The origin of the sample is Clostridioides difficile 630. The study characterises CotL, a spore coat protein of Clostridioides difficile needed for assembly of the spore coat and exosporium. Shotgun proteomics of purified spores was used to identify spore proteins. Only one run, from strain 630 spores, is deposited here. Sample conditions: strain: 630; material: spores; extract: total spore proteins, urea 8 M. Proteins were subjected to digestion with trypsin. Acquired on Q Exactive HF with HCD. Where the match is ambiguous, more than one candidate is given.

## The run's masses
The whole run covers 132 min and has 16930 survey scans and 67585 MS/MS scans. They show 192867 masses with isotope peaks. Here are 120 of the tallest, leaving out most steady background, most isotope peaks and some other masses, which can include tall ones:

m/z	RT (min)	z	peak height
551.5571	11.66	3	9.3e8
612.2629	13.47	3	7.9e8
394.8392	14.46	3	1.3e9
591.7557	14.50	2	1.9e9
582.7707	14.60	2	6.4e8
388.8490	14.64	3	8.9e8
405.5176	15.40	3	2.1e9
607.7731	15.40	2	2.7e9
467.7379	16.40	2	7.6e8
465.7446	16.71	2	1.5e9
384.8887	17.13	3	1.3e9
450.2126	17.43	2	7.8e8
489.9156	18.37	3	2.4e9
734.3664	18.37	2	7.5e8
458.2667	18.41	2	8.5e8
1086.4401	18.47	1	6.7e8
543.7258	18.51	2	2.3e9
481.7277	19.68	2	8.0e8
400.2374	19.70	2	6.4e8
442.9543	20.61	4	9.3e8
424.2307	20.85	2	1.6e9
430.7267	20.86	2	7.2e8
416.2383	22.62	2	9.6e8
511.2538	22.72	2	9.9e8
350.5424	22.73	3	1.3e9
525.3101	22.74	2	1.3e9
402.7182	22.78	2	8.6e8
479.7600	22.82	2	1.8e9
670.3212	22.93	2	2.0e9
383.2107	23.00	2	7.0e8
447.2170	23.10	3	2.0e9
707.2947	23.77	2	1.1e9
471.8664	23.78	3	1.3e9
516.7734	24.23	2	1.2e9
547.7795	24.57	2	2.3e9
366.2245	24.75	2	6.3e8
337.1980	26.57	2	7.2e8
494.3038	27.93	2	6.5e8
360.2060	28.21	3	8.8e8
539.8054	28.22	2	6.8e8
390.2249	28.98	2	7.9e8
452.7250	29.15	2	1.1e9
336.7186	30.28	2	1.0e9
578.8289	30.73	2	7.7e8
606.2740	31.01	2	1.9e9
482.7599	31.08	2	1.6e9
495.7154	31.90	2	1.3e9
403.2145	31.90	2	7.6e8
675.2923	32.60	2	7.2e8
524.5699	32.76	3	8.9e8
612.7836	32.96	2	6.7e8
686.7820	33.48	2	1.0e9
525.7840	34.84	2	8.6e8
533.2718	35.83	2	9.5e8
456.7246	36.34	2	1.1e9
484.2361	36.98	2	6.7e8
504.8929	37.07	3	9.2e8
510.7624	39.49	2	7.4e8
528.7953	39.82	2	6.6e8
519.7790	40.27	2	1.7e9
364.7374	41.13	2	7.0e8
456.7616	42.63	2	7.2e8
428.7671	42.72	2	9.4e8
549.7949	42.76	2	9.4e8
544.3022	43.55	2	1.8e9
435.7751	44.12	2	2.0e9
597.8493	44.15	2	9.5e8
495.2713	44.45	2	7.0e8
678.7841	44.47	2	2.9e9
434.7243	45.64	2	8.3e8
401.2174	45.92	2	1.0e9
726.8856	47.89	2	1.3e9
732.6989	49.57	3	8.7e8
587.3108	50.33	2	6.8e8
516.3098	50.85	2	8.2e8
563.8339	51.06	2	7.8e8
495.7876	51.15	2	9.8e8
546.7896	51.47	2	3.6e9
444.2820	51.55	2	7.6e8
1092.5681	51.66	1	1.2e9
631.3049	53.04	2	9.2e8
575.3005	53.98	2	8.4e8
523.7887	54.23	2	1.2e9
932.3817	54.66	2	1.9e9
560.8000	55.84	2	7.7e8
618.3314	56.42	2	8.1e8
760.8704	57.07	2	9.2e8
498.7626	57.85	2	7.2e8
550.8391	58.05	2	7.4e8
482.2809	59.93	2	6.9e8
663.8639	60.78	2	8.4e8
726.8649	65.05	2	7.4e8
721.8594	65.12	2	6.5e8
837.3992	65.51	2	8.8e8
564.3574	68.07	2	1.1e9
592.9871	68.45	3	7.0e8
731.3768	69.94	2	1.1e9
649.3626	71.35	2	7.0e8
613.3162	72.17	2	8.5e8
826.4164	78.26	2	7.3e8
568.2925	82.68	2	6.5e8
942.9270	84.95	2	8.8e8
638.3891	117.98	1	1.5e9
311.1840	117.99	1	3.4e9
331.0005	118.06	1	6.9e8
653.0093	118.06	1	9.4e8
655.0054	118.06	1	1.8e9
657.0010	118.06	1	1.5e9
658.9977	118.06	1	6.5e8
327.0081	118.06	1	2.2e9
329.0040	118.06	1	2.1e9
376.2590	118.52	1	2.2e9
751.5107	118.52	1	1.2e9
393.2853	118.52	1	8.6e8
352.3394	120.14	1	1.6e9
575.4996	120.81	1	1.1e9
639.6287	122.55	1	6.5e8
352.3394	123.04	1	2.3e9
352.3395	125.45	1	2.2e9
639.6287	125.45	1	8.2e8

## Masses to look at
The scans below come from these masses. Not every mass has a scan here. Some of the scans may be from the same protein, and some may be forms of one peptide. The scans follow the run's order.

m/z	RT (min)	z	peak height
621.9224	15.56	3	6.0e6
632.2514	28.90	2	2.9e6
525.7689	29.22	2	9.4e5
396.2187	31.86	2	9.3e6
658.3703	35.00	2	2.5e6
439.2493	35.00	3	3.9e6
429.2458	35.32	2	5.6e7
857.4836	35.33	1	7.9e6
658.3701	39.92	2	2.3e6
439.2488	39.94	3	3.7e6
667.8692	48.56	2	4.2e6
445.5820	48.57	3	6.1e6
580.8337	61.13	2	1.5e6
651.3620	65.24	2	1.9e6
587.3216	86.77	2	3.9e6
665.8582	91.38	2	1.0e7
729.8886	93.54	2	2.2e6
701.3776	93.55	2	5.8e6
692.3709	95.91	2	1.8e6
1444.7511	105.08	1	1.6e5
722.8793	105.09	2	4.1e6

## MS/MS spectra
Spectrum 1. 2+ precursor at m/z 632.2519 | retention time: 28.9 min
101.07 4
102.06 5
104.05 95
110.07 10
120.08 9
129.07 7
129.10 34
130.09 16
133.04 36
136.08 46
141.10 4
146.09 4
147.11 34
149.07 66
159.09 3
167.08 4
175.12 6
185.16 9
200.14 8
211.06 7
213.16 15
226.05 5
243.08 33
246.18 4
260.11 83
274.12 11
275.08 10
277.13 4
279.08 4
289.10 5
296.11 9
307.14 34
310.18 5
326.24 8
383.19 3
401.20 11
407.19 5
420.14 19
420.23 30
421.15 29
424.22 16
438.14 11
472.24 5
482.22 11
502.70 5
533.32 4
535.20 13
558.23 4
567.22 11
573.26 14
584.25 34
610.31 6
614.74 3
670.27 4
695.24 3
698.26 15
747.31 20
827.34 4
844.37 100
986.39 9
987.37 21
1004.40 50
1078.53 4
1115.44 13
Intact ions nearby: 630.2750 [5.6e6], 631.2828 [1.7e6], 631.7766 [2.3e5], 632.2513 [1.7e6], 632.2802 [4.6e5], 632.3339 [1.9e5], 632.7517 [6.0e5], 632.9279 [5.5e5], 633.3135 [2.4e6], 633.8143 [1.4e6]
Match: MQC[Carbamidomethyl]PYC[Carbamidomethyl]NYK
Confidence: 99%
Protein: Transcriptional repressor NrdR (nrdR, Q182X3)
Assigned peaks: 147.11 [y1], 310.18 [y2], 424.22 [y3], 584.25 [y4], 747.31 [y5], 844.37 [y6], 1004.40 [y7], 502.70 [y7^2], 260.11 [b2], 420.14 [b3], 129.10 [y1-H2O], 130.09 [y1-NH3], 407.19 [y3-NH3], 567.22 [y4-NH3], 827.34 [y6-NH3], 987.37 [y7-NH3], 1115.44 [y8-NH3], 243.08 [b2-NH3], 275.08 [internal-C[Carbamidomethyl]N], 289.10 [internal-QC[Carbamidomethyl]], 421.15 [internal-C[Carbamidomethyl]PY], 438.14 [internal-YC[Carbamidomethyl]N], 535.20 [internal-PYC[Carbamidomethyl]N], 698.26 [internal-PYC[Carbamidomethyl]NY], 101.07 [Q immonium], 104.05 [M immonium], 133.04 [C(cam) immonium], 136.08 [Y immonium]

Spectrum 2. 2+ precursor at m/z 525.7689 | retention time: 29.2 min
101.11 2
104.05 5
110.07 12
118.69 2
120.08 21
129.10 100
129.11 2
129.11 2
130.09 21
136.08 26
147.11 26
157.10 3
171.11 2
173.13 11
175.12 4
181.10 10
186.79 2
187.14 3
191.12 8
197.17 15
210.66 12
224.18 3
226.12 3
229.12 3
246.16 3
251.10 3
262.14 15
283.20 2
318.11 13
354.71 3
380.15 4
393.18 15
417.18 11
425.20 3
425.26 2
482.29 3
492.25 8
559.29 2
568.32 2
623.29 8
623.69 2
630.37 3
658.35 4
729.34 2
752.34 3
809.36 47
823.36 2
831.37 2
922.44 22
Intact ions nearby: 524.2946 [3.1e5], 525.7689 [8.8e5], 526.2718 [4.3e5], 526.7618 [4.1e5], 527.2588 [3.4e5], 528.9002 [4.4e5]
Match: KIGEMVMDK
Confidence: 99%
Protein: Transcriptional repressor NrdR (nrdR, Q182X3)
Assigned peaks: 147.11 [y1], 262.14 [y2], 393.18 [y3], 492.25 [y4], 623.29 [y5], 752.34 [y6], 809.36 [y7], 922.44 [y8], 559.29 [b5], 658.35 [b6], 129.10 [y1-H2O], 130.09 [y1-NH3], 224.18 [b2-H2O], 101.11 [a1], 630.37 [a6], 318.11 [internal-GEM], 417.18 [internal-GEMV], 104.05 [M immonium]

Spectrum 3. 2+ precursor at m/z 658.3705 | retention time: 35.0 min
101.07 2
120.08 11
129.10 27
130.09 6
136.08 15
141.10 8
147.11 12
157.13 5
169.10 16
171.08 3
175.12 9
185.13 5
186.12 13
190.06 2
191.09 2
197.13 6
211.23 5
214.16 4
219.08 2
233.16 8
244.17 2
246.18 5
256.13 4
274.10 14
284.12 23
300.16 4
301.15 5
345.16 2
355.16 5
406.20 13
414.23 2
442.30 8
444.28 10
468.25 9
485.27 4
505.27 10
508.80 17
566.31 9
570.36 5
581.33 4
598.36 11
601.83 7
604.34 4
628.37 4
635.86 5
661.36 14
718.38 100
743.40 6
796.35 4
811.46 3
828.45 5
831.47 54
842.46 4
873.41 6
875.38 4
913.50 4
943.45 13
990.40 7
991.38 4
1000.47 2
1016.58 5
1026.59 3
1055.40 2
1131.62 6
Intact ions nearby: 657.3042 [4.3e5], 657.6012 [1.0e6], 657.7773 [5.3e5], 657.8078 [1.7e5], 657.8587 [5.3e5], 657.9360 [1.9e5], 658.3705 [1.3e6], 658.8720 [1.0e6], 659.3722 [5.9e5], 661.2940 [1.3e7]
Match: LADK[Carbamidomethyl]LGGVVGSSR
Confidence: 90%
Protein: Alpha-subunit of electron transfer flavoprotein (etfA1, Q188I8)
Assigned peaks: 175.12 [y1], 406.20 [y4], 505.27 [y5], 604.34 [y6], 661.36 [y7], 718.38 [y8], 831.47 [y9], 1016.58 [y10], 508.80 [y10^2], 1131.62 [y11], 566.31 [y11^2], 601.83 [y12^2], 185.13 [b2], 300.16 [b3], 485.27 [b4], 598.36 [b5], 811.46 [b8], 468.25 [b4-NH3], 581.33 [b5-NH3], 157.13 [a2], 570.36 [a5], 301.15 [internal-DK[Carbamidomethyl]], 414.23 [internal-DK[Carbamidomethyl]L]

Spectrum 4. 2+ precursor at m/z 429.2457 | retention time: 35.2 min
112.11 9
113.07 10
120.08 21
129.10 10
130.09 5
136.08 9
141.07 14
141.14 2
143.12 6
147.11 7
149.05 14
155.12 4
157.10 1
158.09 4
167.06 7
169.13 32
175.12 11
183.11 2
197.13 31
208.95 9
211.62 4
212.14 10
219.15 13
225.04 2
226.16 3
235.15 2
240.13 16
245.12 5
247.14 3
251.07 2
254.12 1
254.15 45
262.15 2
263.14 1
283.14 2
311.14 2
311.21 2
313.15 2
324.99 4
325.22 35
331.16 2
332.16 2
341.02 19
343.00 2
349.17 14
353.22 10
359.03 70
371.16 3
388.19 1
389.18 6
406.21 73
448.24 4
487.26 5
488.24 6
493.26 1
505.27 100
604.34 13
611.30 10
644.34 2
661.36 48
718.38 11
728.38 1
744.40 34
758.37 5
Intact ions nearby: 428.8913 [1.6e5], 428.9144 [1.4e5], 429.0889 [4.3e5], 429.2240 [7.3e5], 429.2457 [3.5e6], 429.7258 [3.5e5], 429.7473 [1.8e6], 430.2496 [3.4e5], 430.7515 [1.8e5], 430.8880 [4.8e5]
Relative to scan 3, this peptide measures about 458.25 Da lighter. Recurring here: that scan's y1, y4, y5, y6, y7 and y8. Moved by the same mass: that scan's b8 to 353.22 (b4 here).
Match: [Delta:H(2)C(2)]-LGGVVGSSR
Confidence: 85%
Also possible: none of these, probability 15%
Protein: Alpha-subunit of electron transfer flavoprotein (etfA1, Q188I8)
Assigned peaks: 175.12 [y1], 406.21 [y4], 505.27 [y5], 604.34 [y6], 661.36 [y7], 718.38 [y8], 197.13 [b2], 254.15 [b3], 353.22 [b4], 158.09 [y1-NH3], 245.12 [y2-NH3], 332.16 [y3-NH3], 388.19 [y4-H2O], 389.18 [y4-NH3], 487.26 [y5-H2O], 488.24 [y5-NH3], 644.34 [y7-NH3], 112.11 [a1], 169.13 [a2], 226.16 [a3], 325.22 [a4], 129.10 [internal-GV-CO], 157.10 [internal-GV]

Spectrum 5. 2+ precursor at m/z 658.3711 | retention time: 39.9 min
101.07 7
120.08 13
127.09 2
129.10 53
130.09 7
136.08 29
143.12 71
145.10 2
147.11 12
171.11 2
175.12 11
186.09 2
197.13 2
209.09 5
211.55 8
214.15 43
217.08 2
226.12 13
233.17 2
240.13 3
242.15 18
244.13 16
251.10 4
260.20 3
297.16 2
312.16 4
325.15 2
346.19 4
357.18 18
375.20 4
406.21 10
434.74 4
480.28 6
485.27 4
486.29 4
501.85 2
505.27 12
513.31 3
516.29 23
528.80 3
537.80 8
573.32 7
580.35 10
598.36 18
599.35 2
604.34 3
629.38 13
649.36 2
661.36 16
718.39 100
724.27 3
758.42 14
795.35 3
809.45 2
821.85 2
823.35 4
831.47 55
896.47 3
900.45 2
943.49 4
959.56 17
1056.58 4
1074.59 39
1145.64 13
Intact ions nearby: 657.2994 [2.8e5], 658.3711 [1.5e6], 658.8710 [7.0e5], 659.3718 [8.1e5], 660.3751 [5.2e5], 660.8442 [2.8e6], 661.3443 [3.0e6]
The same precursor as scan 3, but 5 min later. A modification may sit on another residue here, which would move the fragments between the two sites. Recurring here: scan 3's b5, y1, y4, y5, y6, y7, y8 and y9.
Match: [Carbamidomethyl]-LADKLGGVVGSSR
Confidence: 80%
Also possible: none of these, probability 20%
Protein: Alpha-subunit of electron transfer flavoprotein (etfA1, Q188I8), if the peptide is right
Assigned peaks: 175.12 [y1], 406.21 [y4], 505.27 [y5], 604.34 [y6], 661.36 [y7], 718.39 [y8], 831.47 [y9], 959.56 [y10], 480.28 [y10^2], 1074.59 [y11], 537.80 [y11^2], 573.32 [y12^2], 171.11 [b1], 242.15 [b2], 357.18 [b3], 485.27 [b4], 598.36 [b5], 1056.58 [y11-H2O], 580.35 [b5-H2O], 143.12 [a1], 214.15 [a2], 649.36 [parent-H2O^2], 244.13 [internal-DK]

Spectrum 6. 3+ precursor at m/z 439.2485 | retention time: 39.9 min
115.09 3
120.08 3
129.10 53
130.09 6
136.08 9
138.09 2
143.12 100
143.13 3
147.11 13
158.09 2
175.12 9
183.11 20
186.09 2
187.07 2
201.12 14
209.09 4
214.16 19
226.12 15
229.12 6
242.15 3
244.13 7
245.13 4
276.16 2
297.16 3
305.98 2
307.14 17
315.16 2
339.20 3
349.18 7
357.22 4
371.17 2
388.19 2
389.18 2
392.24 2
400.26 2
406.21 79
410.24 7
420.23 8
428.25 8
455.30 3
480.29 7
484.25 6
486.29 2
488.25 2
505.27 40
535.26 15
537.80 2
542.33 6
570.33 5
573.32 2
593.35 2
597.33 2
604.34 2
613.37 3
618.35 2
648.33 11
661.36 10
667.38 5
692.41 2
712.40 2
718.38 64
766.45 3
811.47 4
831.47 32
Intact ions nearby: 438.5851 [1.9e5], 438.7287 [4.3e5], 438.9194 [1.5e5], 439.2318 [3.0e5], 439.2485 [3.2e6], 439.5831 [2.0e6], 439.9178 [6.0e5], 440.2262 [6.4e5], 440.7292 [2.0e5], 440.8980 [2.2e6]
The same neutral mass as scan 3, in a different charge state, but 5 min later. A modification may sit on another residue here, which would move the fragments between the two sites. The peaks in common include scan 3's b8, y1, y4, y5, y6, y7, y8 and y9.
Match: [Carbamidomethyl]-LADKLGGVVGSSR
Confidence: 85%
Also possible: none of these, probability 15%
Protein: Alpha-subunit of electron transfer flavoprotein (etfA1, Q188I8)
Assigned peaks: 175.12 [y1], 349.18 [y3], 406.21 [y4], 505.27 [y5], 604.34 [y6], 661.36 [y7], 718.38 [y8], 831.47 [y9], 480.29 [y10^2], 537.80 [y11^2], 573.32 [y12^2], 242.15 [b2], 712.40 [b7], 811.47 [b8], 158.09 [y1-NH3], 245.13 [y2-NH3], 388.19 [y4-H2O], 389.18 [y4-NH3], 488.25 [y5-NH3], 143.12 [a1], 214.16 [a2], 187.07 [internal-AD], 244.13 [internal-DK], 315.16 [internal-ADK], 428.25 [internal-ADKL]

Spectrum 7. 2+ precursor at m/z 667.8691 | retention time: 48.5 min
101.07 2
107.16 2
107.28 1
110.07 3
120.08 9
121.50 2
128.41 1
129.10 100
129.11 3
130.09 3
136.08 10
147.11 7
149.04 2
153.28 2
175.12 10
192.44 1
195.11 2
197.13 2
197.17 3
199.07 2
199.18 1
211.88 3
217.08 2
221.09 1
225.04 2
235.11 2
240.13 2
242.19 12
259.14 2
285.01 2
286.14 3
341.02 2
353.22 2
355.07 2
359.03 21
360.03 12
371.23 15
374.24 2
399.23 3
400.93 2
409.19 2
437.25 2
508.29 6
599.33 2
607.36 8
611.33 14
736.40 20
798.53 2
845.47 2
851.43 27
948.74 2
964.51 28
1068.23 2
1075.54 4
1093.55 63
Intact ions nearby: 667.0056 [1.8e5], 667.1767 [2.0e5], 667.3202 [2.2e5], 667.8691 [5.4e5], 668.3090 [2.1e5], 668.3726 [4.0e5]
Match: LKELDEVAYVR
Confidence: 99%
Protein: Transcriptional repressor NrdR (nrdR, Q182X3)
Assigned peaks: 175.12 [y1], 437.25 [y3], 508.29 [y4], 607.36 [y5], 736.40 [y6], 851.43 [y7], 964.51 [y8], 1093.55 [y9], 611.33 [y10^2], 242.19 [b2], 371.23 [b3], 1075.54 [y9-H2O], 353.22 [b3-H2O], 235.11 [internal-AY], 129.11 [R immonium], 136.08 [Y immonium]

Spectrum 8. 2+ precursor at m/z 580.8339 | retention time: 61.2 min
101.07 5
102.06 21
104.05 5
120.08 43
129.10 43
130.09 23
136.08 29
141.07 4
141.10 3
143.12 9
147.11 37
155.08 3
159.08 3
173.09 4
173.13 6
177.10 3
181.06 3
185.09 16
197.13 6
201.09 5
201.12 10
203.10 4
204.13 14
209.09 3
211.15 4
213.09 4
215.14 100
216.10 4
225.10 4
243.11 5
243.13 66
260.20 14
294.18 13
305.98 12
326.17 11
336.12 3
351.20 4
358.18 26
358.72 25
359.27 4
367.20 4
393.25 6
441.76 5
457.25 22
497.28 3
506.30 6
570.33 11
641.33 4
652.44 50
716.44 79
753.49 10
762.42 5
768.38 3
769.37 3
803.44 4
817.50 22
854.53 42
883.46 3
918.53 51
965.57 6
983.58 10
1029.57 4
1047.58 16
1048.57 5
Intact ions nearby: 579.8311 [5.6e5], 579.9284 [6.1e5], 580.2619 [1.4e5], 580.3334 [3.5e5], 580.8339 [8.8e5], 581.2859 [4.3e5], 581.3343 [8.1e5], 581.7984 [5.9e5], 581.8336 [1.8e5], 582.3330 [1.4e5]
Match: IETTPLM[Oxidation]VIK
Confidence: 99%
Protein: Transcriptional repressor NrdR (nrdR, Q182X3)
Assigned peaks: 147.11 [y1], 260.20 [y2], 359.27 [y3], 506.30 [y4], 716.44 [y6], 358.72 [y6^2], 918.53 [y8], 1047.58 [y9], 243.13 [b2], 129.10 [y1-H2O], 130.09 [y1-NH3], 652.44 [y6-CH4SO], 753.49 [y7-CH4SO], 854.53 [y8-CH4SO], 983.58 [y9-CH4SO], 1029.57 [y9-H2O], 326.17 [b3-H2O], 883.46 [b8-H2O], 215.14 [a2], 185.09 [internal-TT-H2O], 203.10 [internal-TT], 211.15 [internal-PL], 358.18 [internal-PLM[Oxidation]], 457.25 [internal-PLM[Oxidation]V], 102.06 [E immonium], 104.05 [M immonium]

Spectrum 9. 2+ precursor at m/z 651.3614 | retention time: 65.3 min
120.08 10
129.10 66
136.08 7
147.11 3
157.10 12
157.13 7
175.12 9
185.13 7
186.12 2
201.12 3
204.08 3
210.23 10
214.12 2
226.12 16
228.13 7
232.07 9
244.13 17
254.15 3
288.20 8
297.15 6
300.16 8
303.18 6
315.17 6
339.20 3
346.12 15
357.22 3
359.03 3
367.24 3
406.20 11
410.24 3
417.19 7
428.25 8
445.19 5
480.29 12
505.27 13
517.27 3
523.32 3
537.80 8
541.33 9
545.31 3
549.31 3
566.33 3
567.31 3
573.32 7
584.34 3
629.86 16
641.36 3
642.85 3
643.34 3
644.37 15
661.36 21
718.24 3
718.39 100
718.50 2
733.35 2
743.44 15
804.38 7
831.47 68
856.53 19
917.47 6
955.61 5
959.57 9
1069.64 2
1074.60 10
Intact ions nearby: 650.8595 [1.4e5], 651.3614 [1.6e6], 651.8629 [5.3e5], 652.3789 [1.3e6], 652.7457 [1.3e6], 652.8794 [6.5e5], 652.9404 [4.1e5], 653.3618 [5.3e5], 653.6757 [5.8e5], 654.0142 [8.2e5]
Relative to scan 6, this peptide measures about 14.02 Da lighter. Recurring here: that scan's y4, y5, y7, y8, y9, y10^2, y11^2 and y12^2. Moved by the same mass: that scan's b2 to 228.13.
Match: [Carbamyl]-LADKLGGVVGSSR
Confidence: 85%
Also possible: none of these, probability 15%
Protein: Alpha-subunit of electron transfer flavoprotein (etfA1, Q188I8)
Assigned peaks: 175.12 [y1], 406.20 [y4], 505.27 [y5], 661.36 [y7], 718.39 [y8], 831.47 [y9], 959.57 [y10], 480.29 [y10^2], 1074.60 [y11], 537.80 [y11^2], 573.32 [y12^2], 157.10 [b1], 228.13 [b2], 584.34 [b5], 641.36 [b6], 566.33 [b5-H2O], 567.31 [b5-NH3], 129.10 [a1], 315.17 [a3], 642.85 [parent-NH3^2], 214.12 [internal-GGV], 244.13 [internal-DK], 357.22 [internal-DKL], 428.25 [internal-ADKL]

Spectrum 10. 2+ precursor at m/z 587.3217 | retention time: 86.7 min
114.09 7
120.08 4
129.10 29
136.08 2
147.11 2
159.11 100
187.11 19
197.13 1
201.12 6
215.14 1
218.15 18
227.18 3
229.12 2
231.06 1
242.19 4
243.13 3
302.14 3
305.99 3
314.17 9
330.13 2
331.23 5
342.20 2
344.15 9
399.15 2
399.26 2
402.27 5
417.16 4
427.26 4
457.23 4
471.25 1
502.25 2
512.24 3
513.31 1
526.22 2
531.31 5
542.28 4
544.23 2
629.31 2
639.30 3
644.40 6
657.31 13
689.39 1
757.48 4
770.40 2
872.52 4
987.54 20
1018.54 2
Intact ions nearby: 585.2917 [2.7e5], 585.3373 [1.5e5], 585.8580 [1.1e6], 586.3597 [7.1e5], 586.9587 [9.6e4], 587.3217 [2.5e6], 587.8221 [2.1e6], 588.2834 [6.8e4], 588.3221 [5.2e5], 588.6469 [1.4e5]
Match: SVDDLLEAIKA
Confidence: 99%
Protein: Alpha-subunit of electron transfer flavoprotein (etfA1, Q188I8)
Assigned peaks: 218.15 [y2], 331.23 [y3], 402.27 [y4], 531.31 [y5], 644.40 [y6], 757.48 [y7], 872.52 [y8], 987.54 [y9], 187.11 [b2], 302.14 [b3], 417.16 [b4], 201.12 [y2-NH3], 513.31 [y5-H2O], 399.15 [b4-H2O], 512.24 [b5-H2O], 159.11 [a2], 215.14 [internal-LE-CO], 227.18 [internal-LL], 229.12 [internal-DL], 231.06 [internal-DD], 242.19 [internal-IK], 243.13 [internal-LE], 314.17 [internal-LEA], 330.13 [internal-VDD], 342.20 [internal-DLL], 344.15 [internal-DDL], 427.26 [internal-LLEA], 457.23 [internal-DDLL], 471.25 [internal-DLLE]

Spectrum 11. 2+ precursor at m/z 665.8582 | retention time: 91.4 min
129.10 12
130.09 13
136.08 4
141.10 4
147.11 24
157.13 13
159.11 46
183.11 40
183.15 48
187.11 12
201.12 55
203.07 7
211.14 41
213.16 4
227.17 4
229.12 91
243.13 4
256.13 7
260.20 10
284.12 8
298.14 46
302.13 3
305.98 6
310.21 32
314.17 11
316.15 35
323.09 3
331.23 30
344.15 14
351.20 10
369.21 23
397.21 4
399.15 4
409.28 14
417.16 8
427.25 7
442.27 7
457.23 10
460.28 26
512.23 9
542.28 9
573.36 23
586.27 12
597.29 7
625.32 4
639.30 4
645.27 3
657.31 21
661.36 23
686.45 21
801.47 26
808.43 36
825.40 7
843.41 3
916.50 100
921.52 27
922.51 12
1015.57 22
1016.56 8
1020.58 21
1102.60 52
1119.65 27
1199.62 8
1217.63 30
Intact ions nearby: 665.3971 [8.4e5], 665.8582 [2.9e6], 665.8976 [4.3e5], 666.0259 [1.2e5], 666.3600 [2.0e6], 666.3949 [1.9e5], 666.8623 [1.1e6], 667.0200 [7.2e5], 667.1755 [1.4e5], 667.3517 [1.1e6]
Match: LDSVDDLLEAIK
Confidence: 99%
Protein: Alpha-subunit of electron transfer flavoprotein (etfA1, Q188I8)
Assigned peaks: 147.11 [y1], 260.20 [y2], 331.23 [y3], 460.28 [y4], 573.36 [y5], 686.45 [y6], 801.47 [y7], 916.50 [y8], 1015.57 [y9], 1102.60 [y10], 1217.63 [y11], 229.12 [b2], 316.15 [b3], 645.27 [b6], 129.10 [y1-H2O], 130.09 [y1-NH3], 442.27 [y4-H2O], 1199.62 [y11-H2O], 298.14 [b3-H2O], 397.21 [b4-H2O], 512.23 [b5-H2O], 201.12 [a2], 159.11 [internal-SV-CO], 187.11 [internal-SV], 203.07 [internal-DS], 227.17 [internal-LL], 243.13 [internal-LE], 284.12 [internal-DSV-H2O], 302.13 [internal-DSV], 314.17 [internal-LEA], 344.15 [internal-DDL], 417.16 [internal-DSVD], 427.25 [internal-LLEA], 457.23 [internal-DDLL]

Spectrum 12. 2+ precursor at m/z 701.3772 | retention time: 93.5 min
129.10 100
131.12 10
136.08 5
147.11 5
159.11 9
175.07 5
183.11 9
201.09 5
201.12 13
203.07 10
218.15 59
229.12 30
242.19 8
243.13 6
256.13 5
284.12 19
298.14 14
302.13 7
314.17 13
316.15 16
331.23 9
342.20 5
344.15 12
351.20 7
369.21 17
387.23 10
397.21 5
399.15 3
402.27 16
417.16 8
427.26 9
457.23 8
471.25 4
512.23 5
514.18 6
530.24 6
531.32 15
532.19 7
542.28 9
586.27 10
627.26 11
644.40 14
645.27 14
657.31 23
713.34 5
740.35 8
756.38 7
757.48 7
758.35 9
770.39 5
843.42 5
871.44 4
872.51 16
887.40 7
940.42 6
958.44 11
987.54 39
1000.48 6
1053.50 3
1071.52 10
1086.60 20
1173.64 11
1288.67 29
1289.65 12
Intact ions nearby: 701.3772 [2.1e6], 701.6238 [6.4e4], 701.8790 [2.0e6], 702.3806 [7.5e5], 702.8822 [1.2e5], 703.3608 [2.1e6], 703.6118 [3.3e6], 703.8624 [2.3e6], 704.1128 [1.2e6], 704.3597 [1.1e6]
Against scan 11, the neutral mass is about 71.04 Da heavier. Recurring here: that scan's b2, b3 and b6. Shifted by that mass: scan 11's y1 to 218.15 (y2 here), y2 to 331.23 (y3 here), y3 to 402.27 (y4 here), y4 to 531.32 (y5 here), y5 to 644.40 (y6 here).
Match: LDSVDDLLEAIKA
Confidence: 99%
Protein: Alpha-subunit of electron transfer flavoprotein (etfA1, Q188I8)
Assigned peaks: 218.15 [y2], 331.23 [y3], 402.27 [y4], 531.32 [y5], 644.40 [y6], 757.48 [y7], 872.51 [y8], 987.54 [y9], 1086.60 [y10], 1173.64 [y11], 1288.67 [y12], 229.12 [b2], 316.15 [b3], 530.24 [b5], 645.27 [b6], 758.35 [b7], 871.44 [b8], 1000.48 [b9], 1071.52 [b10], 298.14 [b3-H2O], 397.21 [b4-H2O], 512.23 [b5-H2O], 627.26 [b6-H2O], 740.35 [b7-H2O], 201.12 [a2], 175.07 [internal-DS-CO], 201.09 [internal-EA], 203.07 [internal-DS], 242.19 [internal-IK], 243.13 [internal-LE], 284.12 [internal-DSV-H2O], 302.13 [internal-DSV], 314.17 [internal-LEA], 342.20 [internal-DLL], 344.15 [internal-DDL], 417.16 [internal-DSVD], 427.26 [internal-LLEA], 457.23 [internal-DDLL]

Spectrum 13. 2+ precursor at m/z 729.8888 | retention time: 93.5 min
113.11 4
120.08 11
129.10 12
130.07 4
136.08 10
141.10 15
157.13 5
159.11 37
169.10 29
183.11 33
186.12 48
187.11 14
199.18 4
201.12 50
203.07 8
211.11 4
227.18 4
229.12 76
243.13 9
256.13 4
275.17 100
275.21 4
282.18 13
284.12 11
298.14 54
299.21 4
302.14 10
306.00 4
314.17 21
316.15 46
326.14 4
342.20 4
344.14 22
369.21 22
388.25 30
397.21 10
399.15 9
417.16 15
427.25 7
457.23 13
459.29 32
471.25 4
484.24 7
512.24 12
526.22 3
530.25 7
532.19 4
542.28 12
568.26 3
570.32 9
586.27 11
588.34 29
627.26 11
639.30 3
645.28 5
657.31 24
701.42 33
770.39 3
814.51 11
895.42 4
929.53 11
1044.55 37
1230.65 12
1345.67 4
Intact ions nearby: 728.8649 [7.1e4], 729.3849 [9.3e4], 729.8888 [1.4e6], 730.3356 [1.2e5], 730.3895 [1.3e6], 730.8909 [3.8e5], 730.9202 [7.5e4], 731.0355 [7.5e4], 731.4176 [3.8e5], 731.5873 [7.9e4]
Against scan 12, the neutral mass is about 57.02 Da heavier. The peaks in common include scan 12's b2, b3, b5 and b6. Shifted by that mass: scan 12's y2 to 275.17, y3 to 388.25, y4 to 459.29, y5 to 588.34, y6 to 701.42.
Match: LDSVDDLLEAIK[Carbamidomethyl]A
Confidence: 75%
Also possible: none of these, probability 25%
Protein: Alpha-subunit of electron transfer flavoprotein (etfA1, Q188I8), if the peptide is right
Assigned peaks: 275.17 [y2], 388.25 [y3], 459.29 [y4], 588.34 [y5], 701.42 [y6], 814.51 [y7], 929.53 [y8], 1044.55 [y9], 1230.65 [y11], 1345.67 [y12], 229.12 [b2], 316.15 [b3], 530.25 [b5], 645.28 [b6], 570.32 [y5-H2O], 342.20 [y6-H2O^2], 211.11 [b2-H2O], 298.14 [b3-H2O], 397.21 [b4-H2O], 512.24 [b5-H2O], 627.26 [b6-H2O], 201.12 [a2], 159.11 [internal-SV-CO], 169.10 [internal-SV-H2O], 187.11 [internal-SV], 199.18 [internal-LL-CO], 203.07 [internal-DS], 227.18 [internal-LL], 243.13 [internal-LE], 284.12 [internal-DSV-H2O], 299.21 [internal-IK[Carbamidomethyl]], 302.14 [internal-DSV], 314.17 [internal-LEA], 344.14 [internal-DDL], 417.16 [internal-DSVD], 427.25 [internal-LLEA], 457.23 [internal-DDLL], 471.25 [internal-DLLE]

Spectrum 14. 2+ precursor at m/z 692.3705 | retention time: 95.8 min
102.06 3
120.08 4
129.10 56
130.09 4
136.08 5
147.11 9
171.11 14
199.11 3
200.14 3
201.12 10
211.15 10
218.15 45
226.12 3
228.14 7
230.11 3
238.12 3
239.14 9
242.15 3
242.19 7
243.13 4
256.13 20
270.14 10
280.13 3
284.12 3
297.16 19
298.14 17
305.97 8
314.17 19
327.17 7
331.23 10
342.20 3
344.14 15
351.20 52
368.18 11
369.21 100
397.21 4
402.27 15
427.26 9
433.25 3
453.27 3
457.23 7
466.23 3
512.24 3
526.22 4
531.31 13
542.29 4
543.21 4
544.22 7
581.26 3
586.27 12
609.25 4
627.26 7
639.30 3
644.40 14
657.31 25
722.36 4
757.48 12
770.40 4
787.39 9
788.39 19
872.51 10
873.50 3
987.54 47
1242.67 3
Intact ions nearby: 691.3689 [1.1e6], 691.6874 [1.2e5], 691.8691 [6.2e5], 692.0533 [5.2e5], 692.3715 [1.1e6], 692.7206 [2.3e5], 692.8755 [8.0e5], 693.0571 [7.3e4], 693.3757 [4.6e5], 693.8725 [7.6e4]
Compared with scan 12, this peptide measures about 18.01 Da lighter. Recurring here: that scan's y2, y3, y4, y5, y6, y7, y8 and y9. Moved by the same mass: that scan's b3 to 298.14, b5 to 512.24, b6 to 627.26.
Match: LD[Dehydrated]SVDDLLEAIKA
Confidence: 75%
Also possible: LDS[Dehydrated]VDDLLEAIKA, probability 15%
The doubt is over which residue is modified.
Protein: Alpha-subunit of electron transfer flavoprotein (etfA1, Q188I8)
Assigned peaks for the first candidate: 218.15 [y2], 331.23 [y3], 402.27 [y4], 531.31 [y5], 644.40 [y6], 757.48 [y7], 872.51 [y8], 987.54 [y9], 298.14 [b3], 397.21 [b4], 512.24 [b5], 627.26 [b6], 200.14 [y2-H2O], 201.12 [y2-NH3], 280.13 [b3-H2O], 609.25 [b6-H2O], 270.14 [a3], 369.21 [a4], 284.12 [internal-D[Dehydrated]SV], 314.17 [internal-LEA], 342.20 [internal-DLL], 344.14 [internal-DDL], 427.26 [internal-LLEA], 457.23 [internal-DDLL], 102.06 [E immonium]

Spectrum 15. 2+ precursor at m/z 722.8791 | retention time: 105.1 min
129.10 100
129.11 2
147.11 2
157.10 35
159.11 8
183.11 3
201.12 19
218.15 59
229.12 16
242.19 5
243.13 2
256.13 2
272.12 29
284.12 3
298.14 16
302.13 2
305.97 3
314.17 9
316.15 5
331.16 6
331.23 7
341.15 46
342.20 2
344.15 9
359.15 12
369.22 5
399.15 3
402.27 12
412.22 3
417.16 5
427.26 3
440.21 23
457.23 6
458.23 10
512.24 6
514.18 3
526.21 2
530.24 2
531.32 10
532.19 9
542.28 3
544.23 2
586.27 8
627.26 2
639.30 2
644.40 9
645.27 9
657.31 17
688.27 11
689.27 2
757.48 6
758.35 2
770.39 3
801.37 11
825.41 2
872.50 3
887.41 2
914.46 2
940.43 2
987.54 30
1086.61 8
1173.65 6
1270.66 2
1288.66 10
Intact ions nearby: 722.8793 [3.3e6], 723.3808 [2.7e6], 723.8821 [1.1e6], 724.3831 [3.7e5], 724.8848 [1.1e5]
Relative to scan 12, this peptide measures about 43.00 Da heavier. Shared peaks include scan 12's y5, y6, y7, y8, y9, y10, y11 and y12. Moved by the same mass: scan 12's b2 to 272.12, b3 to 359.15, b6 to 688.27, b7 to 801.37, b8 to 914.46.
Match: [Carbamyl]-LDSVDDLLEAIKA
Confidence: 90%
Protein: Alpha-subunit of electron transfer flavoprotein (etfA1, Q188I8)
Assigned peaks: 218.15 [y2], 331.23 [y3], 402.27 [y4], 531.32 [y5], 644.40 [y6], 757.48 [y7], 872.50 [y8], 987.54 [y9], 1086.61 [y10], 1173.65 [y11], 1288.66 [y12], 157.10 [b1], 272.12 [b2], 359.15 [b3], 458.23 [b4], 688.27 [b6], 801.37 [b7], 914.46 [b8], 201.12 [y2-NH3], 1270.66 [y12-H2O], 341.15 [b3-H2O], 440.21 [b4-H2O], 129.10 [a1], 331.16 [a3], 229.12 [internal-DL], 242.19 [internal-IK], 243.13 [internal-LE], 284.12 [internal-DSV-H2O], 302.13 [internal-DSV], 314.17 [internal-LEA], 342.20 [internal-DLL], 344.15 [internal-DDL], 417.16 [internal-DSVD], 427.26 [internal-LLEA], 457.23 [internal-DDLL]

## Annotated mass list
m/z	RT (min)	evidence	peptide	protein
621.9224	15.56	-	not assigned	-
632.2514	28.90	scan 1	MQC[Carbamidomethyl]PYC[Carbamidomethyl]NYK	nrdR
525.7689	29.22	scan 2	KIGEMVMDK	nrdR
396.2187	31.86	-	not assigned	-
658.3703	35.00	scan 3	LADK[Carbamidomethyl]LGGVVGSSR	etfA1
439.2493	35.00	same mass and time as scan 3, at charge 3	LADK[Carbamidomethyl]LGGVVGSSR	etfA1
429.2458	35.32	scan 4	[Delta:H(2)C(2)]-LGGVVGSSR	etfA1
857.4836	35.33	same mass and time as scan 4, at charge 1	[Delta:H(2)C(2)]-LGGVVGSSR	etfA1
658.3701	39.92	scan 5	[Carbamidomethyl]-LADKLGGVVGSSR (uncertain)	etfA1, if the peptide is right
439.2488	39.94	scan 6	[Carbamidomethyl]-LADKLGGVVGSSR	etfA1
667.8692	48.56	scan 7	LKELDEVAYVR	nrdR
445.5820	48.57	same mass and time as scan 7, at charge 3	LKELDEVAYVR	nrdR
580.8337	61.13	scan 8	IETTPLM[Oxidation]VIK	nrdR
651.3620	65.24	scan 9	[Carbamyl]-LADKLGGVVGSSR	etfA1
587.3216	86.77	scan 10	SVDDLLEAIKA	etfA1
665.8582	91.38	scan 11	LDSVDDLLEAIK	etfA1
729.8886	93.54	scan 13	LDSVDDLLEAIK[Carbamidomethyl]A (uncertain)	etfA1, if the peptide is right
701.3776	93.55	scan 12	LDSVDDLLEAIKA	etfA1
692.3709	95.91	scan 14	LD[Dehydrated]SVDDLLEAIKA (site uncertain)	etfA1
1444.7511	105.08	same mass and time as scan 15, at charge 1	[Carbamyl]-LDSVDDLLEAIKA	etfA1
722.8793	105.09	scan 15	[Carbamyl]-LDSVDDLLEAIKA	etfA1

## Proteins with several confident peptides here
- Scans 1, 2, 7 and 8: 4 peptides of Transcriptional repressor NrdR (nrdR, Q182X3). These scans cover residues 1-9, 43-52 and 106-125 of its 153 residues.
- Scans 3, 4, 6, 9, 10, 11, 12, 14 and 15: 5 peptides of Alpha-subunit of electron transfer flavoprotein (etfA1, Q188I8). These scans cover residues 240-252 and 333-345 of its 345 residues. Scans 5 and 13 may belong here too.